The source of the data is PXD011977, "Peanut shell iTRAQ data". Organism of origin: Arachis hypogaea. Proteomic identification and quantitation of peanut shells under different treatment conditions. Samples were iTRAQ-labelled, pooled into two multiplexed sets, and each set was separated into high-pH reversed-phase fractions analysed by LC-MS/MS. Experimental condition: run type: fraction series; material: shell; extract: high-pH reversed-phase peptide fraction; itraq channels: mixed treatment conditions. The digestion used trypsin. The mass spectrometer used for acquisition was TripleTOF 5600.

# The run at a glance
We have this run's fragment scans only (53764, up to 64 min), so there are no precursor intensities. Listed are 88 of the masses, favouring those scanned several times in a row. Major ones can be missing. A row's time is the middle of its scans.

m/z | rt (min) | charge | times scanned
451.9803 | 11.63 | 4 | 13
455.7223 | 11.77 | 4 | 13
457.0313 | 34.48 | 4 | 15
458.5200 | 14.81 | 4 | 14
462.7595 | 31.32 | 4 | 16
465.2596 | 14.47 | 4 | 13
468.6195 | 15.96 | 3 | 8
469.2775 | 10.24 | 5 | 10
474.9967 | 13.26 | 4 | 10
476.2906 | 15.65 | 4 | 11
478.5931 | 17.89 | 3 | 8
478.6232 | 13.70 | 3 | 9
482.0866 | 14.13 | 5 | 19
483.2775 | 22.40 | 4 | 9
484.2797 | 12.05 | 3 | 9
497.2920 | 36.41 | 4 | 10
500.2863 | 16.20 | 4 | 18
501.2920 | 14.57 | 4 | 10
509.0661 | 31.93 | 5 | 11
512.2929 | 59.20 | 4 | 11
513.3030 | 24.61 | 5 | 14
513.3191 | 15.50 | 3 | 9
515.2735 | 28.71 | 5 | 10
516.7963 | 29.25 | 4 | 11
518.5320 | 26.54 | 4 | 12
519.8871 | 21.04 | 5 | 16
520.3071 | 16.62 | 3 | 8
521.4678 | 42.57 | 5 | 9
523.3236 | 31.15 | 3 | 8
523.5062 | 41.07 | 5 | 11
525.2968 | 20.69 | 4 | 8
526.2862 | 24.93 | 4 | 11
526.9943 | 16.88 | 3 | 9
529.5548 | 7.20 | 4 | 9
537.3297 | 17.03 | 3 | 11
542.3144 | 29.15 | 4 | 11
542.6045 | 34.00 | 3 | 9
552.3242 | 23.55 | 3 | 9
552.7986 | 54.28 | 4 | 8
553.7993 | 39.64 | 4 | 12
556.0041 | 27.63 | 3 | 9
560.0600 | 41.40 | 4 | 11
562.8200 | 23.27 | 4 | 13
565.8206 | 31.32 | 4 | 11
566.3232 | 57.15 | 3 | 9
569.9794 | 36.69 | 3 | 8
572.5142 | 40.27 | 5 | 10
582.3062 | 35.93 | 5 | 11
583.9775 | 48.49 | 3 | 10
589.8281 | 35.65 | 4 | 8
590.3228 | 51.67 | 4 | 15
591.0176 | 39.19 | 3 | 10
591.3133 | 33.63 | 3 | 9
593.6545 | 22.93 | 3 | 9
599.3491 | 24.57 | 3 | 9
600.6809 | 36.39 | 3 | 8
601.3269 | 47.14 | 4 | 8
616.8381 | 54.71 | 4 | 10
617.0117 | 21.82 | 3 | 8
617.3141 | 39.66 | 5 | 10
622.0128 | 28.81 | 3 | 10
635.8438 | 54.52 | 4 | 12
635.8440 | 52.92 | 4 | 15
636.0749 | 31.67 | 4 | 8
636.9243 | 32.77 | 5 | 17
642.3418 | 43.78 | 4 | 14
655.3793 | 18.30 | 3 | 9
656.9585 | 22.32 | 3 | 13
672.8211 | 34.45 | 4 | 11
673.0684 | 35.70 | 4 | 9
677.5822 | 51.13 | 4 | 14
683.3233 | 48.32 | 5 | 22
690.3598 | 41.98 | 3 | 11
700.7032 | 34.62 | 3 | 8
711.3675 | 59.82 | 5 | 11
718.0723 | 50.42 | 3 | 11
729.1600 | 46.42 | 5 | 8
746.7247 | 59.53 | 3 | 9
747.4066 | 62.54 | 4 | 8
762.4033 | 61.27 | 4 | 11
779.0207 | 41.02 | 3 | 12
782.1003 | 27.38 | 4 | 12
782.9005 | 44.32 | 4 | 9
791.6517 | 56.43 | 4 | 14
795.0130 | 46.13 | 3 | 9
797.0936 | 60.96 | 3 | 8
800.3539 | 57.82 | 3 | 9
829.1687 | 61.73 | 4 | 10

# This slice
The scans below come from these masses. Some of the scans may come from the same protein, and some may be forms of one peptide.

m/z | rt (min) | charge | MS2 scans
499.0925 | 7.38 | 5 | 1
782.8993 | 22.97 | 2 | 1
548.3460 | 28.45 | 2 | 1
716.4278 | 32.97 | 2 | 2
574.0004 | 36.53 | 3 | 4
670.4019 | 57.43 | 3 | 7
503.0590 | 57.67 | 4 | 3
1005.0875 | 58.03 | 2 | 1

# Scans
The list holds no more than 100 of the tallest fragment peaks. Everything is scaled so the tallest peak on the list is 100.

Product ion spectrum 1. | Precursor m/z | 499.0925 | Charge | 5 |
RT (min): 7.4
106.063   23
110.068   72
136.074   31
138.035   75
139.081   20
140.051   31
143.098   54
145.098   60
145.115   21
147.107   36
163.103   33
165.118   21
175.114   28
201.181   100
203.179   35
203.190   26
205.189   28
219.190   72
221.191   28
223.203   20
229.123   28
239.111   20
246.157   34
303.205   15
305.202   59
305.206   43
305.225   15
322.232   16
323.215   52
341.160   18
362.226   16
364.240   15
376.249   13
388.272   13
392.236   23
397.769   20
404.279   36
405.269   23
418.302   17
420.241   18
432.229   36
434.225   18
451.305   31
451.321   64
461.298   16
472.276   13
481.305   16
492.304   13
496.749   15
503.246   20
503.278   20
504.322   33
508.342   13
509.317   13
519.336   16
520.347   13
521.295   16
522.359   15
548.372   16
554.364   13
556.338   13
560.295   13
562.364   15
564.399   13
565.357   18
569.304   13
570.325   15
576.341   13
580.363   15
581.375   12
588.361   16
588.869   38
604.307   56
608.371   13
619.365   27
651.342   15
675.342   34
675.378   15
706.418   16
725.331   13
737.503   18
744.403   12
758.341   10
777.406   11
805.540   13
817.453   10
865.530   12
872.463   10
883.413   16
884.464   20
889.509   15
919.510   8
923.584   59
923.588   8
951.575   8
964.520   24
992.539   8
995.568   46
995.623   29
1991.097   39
Explained peaks: y1 (451.32), y12 (1991.10), b1 (404.28), Y immonium (136.07), b12^2 (964.52), b3 (588.36), y2 (564.40)
Candidate: [+304.2054]-VPSIANGEMEK[+304.2054]YLK[+304.2054] (prob. 60%); alternatively something else (prob. 40%)
From: Squalene monooxygenase (Ahy_A06g030790, A0A445CXG2), if the peptide is right

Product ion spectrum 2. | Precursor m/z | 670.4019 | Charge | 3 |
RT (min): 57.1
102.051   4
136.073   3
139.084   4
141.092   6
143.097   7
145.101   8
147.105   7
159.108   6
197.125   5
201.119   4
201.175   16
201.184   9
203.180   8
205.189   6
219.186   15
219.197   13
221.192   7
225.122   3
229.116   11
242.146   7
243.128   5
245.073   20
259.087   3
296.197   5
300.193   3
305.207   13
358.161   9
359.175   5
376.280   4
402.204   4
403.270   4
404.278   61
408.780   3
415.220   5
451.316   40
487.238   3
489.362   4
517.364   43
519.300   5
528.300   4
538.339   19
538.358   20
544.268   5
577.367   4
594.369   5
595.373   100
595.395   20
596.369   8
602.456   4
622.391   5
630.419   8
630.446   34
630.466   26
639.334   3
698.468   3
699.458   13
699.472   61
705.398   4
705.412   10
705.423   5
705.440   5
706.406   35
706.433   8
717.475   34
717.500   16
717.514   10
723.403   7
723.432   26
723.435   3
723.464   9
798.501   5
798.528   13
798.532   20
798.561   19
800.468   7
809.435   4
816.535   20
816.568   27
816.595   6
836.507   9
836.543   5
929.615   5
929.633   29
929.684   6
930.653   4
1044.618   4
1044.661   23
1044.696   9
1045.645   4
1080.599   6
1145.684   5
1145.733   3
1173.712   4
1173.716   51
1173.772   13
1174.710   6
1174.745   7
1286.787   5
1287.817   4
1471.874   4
Explained peaks: y3 (595.37), b1 (404.28), b4-H2O (699.47), b2 (517.36), y1 (451.32), y4-NH3 (706.41), b3 (630.45), b4 (717.48), b6 (929.63), y4 (723.43), b7 (1044.66), b5-H2O (798.53), b5 (816.54), y2 (538.36), y5 (836.51), internal LDE (358.16), y7 (1080.60), b9 (1286.79), y4-H2O (705.42), internal SVLD (415.22), a1 (376.28), y3-H2O (577.37), b8 (1173.71), b11 (1471.87), a3 (602.46), a2 (489.36), internal LSV (300.19)
Candidate: [+304.2054]-VLLSVLDELQGSK[+304.2054] (prob. 99%)
From: Formate--tetrahydrofolate ligase (Ahy_A09g041768, A0A445BDW2)

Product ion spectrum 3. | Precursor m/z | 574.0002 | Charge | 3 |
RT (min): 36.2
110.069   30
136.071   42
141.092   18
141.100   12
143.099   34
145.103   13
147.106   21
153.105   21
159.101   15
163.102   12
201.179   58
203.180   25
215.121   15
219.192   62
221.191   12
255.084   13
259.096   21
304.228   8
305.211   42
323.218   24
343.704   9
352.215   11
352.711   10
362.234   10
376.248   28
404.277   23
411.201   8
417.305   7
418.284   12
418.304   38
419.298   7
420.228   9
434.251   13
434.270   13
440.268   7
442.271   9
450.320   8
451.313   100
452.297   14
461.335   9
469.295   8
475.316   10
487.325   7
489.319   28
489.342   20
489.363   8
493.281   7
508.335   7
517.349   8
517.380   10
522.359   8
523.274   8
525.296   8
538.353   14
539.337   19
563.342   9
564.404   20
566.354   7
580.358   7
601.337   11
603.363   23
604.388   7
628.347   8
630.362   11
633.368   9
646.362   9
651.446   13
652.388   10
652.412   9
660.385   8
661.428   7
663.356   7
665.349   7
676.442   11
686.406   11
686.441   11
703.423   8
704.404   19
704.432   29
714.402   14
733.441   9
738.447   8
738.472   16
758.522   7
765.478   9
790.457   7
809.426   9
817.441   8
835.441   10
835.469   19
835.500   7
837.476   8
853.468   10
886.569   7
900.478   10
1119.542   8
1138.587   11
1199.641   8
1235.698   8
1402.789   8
Explained peaks: y1 (451.31), b1 (418.30), b4 (704.43), b2 (489.34), y2 (564.40), b5 (835.47), y4 (738.47), y5-H2O^2 (434.27), y3 (651.45), b4-H2O (686.41), b8-H2O (1138.59), a2 (461.34), b5-H2O (817.44)
Candidate: [+304.2054]-LANTMFSSLK[+304.2054] (prob. 99%)
From: HP domain-containing protein (Ahy_B06g080266, A0A444YHP5)

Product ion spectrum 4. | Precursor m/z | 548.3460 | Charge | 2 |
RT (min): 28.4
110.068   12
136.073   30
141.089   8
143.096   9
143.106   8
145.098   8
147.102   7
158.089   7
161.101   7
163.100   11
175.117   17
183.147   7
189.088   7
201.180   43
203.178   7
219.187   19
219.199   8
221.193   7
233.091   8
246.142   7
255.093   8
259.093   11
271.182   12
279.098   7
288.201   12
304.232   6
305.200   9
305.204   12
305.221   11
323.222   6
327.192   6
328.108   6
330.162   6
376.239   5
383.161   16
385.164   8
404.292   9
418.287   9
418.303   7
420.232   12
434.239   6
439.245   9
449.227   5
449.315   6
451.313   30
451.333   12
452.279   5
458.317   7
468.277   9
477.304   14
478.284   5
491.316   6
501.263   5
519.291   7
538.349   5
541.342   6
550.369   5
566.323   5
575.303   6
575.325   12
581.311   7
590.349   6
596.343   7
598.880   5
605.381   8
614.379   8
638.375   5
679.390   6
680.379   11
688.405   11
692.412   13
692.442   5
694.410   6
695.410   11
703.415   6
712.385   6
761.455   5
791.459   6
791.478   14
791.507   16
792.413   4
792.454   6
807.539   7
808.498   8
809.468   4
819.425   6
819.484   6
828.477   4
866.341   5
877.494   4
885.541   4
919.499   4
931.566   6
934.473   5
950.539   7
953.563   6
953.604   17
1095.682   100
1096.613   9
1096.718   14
Explained peaks: y1 (175.12), y6 (692.41), y2-NH3 (271.18), y2 (288.20), b4 (695.41), b1 (404.29), y5 (605.38), b5 (808.50), y4 (458.32), y1-NH3 (158.09), b2 (491.32), b3 (638.38)
Candidate: [+304.2054]-VSFGLLR (prob. 90%)
From: Peptidase M50 domain-containing protein (Ahy_B06g084022, A0A444YR40)

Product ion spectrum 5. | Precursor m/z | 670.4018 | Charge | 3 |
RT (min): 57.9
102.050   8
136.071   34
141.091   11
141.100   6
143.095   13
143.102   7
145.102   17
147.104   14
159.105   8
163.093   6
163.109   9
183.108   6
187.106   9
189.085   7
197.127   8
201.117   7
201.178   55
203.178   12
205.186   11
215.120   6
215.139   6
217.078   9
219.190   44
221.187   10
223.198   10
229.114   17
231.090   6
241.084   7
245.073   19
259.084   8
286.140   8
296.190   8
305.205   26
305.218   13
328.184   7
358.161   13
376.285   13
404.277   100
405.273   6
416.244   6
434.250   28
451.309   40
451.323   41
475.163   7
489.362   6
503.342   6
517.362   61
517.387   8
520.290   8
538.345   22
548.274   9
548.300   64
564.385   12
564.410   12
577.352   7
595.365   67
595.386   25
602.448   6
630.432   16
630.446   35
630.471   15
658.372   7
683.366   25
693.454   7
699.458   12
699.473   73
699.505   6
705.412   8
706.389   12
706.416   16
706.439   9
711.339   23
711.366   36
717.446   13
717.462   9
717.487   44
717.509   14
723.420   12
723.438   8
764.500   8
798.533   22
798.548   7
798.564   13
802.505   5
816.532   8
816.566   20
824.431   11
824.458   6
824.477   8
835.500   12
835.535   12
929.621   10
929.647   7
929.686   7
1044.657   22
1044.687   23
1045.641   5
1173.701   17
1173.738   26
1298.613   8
The same precursor as scan 2. Shared peaks include that scan's b4, b6, b7, b8, y1, y2, y3 and y4.
Explained peaks: b1 (404.28), b4-H2O (699.47), y3 (595.37), b2 (517.36), b4 (717.49), y1 (451.32), b3 (630.45), y2 (538.35), b7 (1044.66), b5-H2O (798.53), b8 (1173.70), y4-NH3 (706.42), a1 (376.29), internal LDE (358.16), b6 (929.62), y4 (723.44), y4-H2O (705.41), y3-H2O (577.35), internal VLD (328.18), a3 (602.45), a2 (489.36)
Candidate: [+304.2054]-VLLSVLDELQGSK[+304.2054] (prob. 99%)
From: Formate--tetrahydrofolate ligase (Ahy_A09g041768, A0A445BDW2)

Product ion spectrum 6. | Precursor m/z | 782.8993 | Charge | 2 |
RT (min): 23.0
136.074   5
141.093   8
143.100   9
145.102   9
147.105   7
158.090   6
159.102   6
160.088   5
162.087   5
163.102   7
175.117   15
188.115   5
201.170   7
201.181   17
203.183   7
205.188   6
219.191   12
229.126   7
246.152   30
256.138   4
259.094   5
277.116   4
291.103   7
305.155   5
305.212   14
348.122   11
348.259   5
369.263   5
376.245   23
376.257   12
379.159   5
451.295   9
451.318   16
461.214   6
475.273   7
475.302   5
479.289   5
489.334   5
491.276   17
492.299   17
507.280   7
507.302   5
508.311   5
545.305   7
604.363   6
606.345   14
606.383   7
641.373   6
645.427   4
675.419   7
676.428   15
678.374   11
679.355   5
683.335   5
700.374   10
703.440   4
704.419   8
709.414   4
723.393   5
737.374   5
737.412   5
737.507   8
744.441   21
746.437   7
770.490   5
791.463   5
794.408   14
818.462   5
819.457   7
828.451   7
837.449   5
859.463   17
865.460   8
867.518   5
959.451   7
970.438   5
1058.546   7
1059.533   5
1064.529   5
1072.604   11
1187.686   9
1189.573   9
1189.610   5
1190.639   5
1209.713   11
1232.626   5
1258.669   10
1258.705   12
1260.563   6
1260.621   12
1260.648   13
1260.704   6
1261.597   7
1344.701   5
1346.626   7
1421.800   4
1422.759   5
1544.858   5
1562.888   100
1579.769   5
Explained peaks: y2 (246.15), b1 (376.25), y1 (175.12), tag ion (305.21), b5 (794.41), y6 (700.37), y11 (1189.57), b6 (865.46), y9 (959.45), y10 (1058.55), y2-NH3 (229.13), y1-NH3 (158.09), b4 (737.41), a1 (348.26), a2 (479.29), y6-NH3 (683.34)
Candidate: [+304.2054]-AMVMGAPLEDAR (prob. 99%)
From: SH3 domain-containing protein (Ahy_A07g035445, A0A445CDW4)

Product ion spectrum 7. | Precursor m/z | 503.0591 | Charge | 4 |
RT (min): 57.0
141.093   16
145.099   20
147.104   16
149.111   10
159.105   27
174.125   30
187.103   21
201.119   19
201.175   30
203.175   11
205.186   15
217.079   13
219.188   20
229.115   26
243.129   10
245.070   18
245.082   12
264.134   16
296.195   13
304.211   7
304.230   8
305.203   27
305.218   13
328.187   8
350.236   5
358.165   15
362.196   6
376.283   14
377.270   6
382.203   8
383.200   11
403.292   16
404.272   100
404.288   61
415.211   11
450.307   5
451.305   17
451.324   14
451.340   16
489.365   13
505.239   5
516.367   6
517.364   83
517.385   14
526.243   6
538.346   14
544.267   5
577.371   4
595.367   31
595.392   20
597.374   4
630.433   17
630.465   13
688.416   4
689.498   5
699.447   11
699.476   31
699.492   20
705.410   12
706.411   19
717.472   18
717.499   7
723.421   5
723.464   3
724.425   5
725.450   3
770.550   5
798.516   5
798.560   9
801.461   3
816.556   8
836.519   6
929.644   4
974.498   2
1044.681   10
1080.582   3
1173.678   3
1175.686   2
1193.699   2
The same neutral mass as scan 2, in a different charge state and at about the same time. Shared peaks include scan 2's b6, b7, y1, y2, y3, y4, y5 and y7.
Explained peaks: b2 (517.36), b1 (404.29), y3 (595.37), b4-H2O (699.48), y4-NH3 (706.41), b4 (717.47), y1 (451.32), a1 (376.28), y2 (538.35), a2 (489.37), y4-H2O (705.41), b7 (1044.68), internal VLD (328.19), b5 (816.56), y5 (836.52), y4 (723.42), b6 (929.64), y3-H2O (577.37), y7 (1080.58)
Candidate: [+304.2054]-VLLSVLDELQGSK[+304.2054] (prob. 99%)
From: Formate--tetrahydrofolate ligase (Ahy_A09g041768, A0A445BDW2)

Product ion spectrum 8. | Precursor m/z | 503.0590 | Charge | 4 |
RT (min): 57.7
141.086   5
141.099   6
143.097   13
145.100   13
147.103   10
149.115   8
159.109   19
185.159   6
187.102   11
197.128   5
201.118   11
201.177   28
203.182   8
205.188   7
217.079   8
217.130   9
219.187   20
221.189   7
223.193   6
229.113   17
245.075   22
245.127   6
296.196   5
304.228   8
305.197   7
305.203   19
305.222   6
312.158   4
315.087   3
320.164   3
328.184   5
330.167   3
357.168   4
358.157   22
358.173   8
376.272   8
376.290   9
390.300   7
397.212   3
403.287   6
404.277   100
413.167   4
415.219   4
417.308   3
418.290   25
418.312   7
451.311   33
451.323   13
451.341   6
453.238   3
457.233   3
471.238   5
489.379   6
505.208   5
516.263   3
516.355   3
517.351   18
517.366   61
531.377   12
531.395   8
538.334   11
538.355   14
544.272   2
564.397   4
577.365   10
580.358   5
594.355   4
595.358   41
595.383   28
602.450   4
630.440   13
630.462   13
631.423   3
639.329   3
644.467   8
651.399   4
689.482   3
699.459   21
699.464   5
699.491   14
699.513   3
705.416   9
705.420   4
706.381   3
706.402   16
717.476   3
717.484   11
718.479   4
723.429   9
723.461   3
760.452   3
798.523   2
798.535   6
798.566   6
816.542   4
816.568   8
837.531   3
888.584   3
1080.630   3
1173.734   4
The same precursor as scan 7. The peaks in common include scan 7's b1, b2, b4, b5, y1, y2 and y4.
Explained peaks: b1 (404.28), b2 (517.37), y3 (595.38), y4-NH3 (706.40), y2 (538.36), y1 (451.32), b3 (630.44), b4 (717.48), y3-H2O (577.37), y4 (723.43), a1 (376.29), a2 (489.38), b5-H2O (798.54), b4-H2O (699.46), a3 (602.45), y4-H2O (705.42), internal SVLD (415.22), b5 (816.54), internal VLDE (457.23), a4 (689.48)
Candidate: [+304.2054]-VLLSVLDELQGSK[+304.2054] (prob. 99%)
From: Formate--tetrahydrofolate ligase (Ahy_A09g041768, A0A445BDW2)

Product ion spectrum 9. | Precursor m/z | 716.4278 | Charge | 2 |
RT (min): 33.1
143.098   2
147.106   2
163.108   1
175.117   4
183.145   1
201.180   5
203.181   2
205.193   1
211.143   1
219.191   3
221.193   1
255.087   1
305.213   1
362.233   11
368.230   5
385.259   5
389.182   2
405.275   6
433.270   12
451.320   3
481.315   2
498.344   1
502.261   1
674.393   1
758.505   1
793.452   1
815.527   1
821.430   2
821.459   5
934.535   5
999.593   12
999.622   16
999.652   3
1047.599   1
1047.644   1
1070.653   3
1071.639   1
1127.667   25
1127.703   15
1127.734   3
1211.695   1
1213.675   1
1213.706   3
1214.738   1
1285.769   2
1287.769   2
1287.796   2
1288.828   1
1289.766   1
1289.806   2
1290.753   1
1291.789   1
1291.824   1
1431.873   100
Explained peaks: precursor (1431.87), y9 (999.59), b2 (433.27), b1 (362.23), a2 (405.28), y3 (385.26), y3-NH3 (368.23), b7 (934.54), b6 (821.46), y1 (175.12), y10 (1070.65), y4-NH3 (481.32), internal PSGF (389.18), tag ion (305.21), y4 (498.34), b5 (674.39), b8 (1047.60), y7 (815.53), y6 (758.51), a6 (793.45)
Candidate: [+304.2054]-GAPSGFILPIR (prob. 99%)
From: Formate--tetrahydrofolate ligase (Ahy_A09g041768, A0A445BDW2)

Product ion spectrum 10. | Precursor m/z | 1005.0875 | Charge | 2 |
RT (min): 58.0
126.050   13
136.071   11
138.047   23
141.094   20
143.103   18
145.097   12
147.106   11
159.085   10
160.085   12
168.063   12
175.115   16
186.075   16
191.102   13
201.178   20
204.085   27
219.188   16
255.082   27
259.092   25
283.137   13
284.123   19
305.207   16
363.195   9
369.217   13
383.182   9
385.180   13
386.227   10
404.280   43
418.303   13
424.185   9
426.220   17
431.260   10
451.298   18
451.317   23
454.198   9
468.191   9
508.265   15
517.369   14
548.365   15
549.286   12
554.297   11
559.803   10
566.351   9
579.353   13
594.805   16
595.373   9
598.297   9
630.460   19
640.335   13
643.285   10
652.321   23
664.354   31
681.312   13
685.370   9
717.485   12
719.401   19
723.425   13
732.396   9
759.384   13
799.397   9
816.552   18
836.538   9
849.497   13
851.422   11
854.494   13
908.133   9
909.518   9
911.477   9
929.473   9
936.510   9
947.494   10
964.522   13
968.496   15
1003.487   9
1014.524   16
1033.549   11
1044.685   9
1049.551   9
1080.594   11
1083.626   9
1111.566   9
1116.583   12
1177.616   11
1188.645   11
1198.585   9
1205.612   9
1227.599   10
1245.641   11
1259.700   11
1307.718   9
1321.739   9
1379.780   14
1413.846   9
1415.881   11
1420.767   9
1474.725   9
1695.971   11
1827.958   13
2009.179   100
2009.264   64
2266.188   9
Same neutral mass as scan 5, at another charge and at about the same time. The peaks in common include that scan's b1, b2, b3, b4, y1, y3 and y4.
Explained peaks: b1 (404.28), y1 (451.32), b3 (630.46), b5 (816.55), y10 (1379.78), b2 (517.37), y4 (723.43), b4 (717.49), y7 (1080.59), y3 (595.37)
Candidate: [+304.2054]-VLLSVLDELQGSK[+304.2054] (prob. 90%)
From: Formate--tetrahydrofolate ligase (Ahy_A09g041768, A0A445BDW2)

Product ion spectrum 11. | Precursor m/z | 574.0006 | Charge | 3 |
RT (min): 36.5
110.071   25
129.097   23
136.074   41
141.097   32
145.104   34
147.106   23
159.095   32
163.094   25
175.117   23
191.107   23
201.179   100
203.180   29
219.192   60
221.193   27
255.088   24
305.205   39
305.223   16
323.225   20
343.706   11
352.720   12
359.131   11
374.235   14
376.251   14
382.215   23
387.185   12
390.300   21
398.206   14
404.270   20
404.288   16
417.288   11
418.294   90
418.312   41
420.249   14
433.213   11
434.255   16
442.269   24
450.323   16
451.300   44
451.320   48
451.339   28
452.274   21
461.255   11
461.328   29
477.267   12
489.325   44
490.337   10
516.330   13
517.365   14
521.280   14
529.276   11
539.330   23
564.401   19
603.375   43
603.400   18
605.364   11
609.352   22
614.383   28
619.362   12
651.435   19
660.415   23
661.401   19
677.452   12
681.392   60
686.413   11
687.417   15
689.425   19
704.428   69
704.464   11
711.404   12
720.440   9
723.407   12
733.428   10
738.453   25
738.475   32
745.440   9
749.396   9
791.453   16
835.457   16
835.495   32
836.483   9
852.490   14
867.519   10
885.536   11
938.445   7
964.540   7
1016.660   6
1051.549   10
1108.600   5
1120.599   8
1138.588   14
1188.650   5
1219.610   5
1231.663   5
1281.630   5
Same precursor as scan 3 and at about the same time. Shared peaks include that scan's b1, b4, b5, y1, y2, y3 and y4.
Explained peaks: b1 (418.29), b4 (704.43), y1 (451.32), b2 (489.33), b3 (603.38), y4 (738.48), a1 (390.30), y2 (564.40), y3 (651.44), b5 (835.46), b8-H2O (1138.59), y5 (885.54), b4-H2O (686.41), b7-H2O (1051.55), y5-H2O (867.52), b6-H2O (964.54), y8 (1231.66)
Candidate: [+304.2054]-LANTMFSSLK[+304.2054] (prob. 99%)
From: HP domain-containing protein (Ahy_B06g080266, A0A444YHP5)

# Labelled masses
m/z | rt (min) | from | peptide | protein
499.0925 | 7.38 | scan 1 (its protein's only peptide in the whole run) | [+304.2054]-VPSIANGEMEK[+304.2054]YLK[+304.2054] (uncertain) | Squalene monooxygenase (A0A445CXG2), if the peptide is right (rests on one peptide)
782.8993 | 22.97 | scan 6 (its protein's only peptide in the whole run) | [+304.2054]-AMVMGAPLEDAR | SH3 domain-containing protein (A0A445CDW4) (rests on one peptide)
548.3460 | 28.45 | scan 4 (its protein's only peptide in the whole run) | [+304.2054]-VSFGLLR | Peptidase M50 domain-containing protein (A0A444YR40) (rests on one peptide)
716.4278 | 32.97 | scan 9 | [+304.2054]-GAPSGFILPIR | Formate--tetrahydrofolate ligase (A0A445BDW2)
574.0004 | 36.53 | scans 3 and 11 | [+304.2054]-LANTMFSSLK[+304.2054] | HP domain-containing protein (A0A444YHP5)
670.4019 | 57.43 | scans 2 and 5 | [+304.2054]-VLLSVLDELQGSK[+304.2054] | Formate--tetrahydrofolate ligase (A0A445BDW2)
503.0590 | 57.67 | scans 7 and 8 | [+304.2054]-VLLSVLDELQGSK[+304.2054] | Formate--tetrahydrofolate ligase (A0A445BDW2)
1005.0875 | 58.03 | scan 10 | [+304.2054]-VLLSVLDELQGSK[+304.2054] | Formate--tetrahydrofolate ligase (A0A445BDW2)

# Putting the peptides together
- Scans 2, 5, 7, 8, 9 and 10: 2 peptides of Formate--tetrahydrofolate ligase (Ahy_A09g041768, A0A445BDW2). These scans cover residues 55-67 and 580-590 of its 636 residues.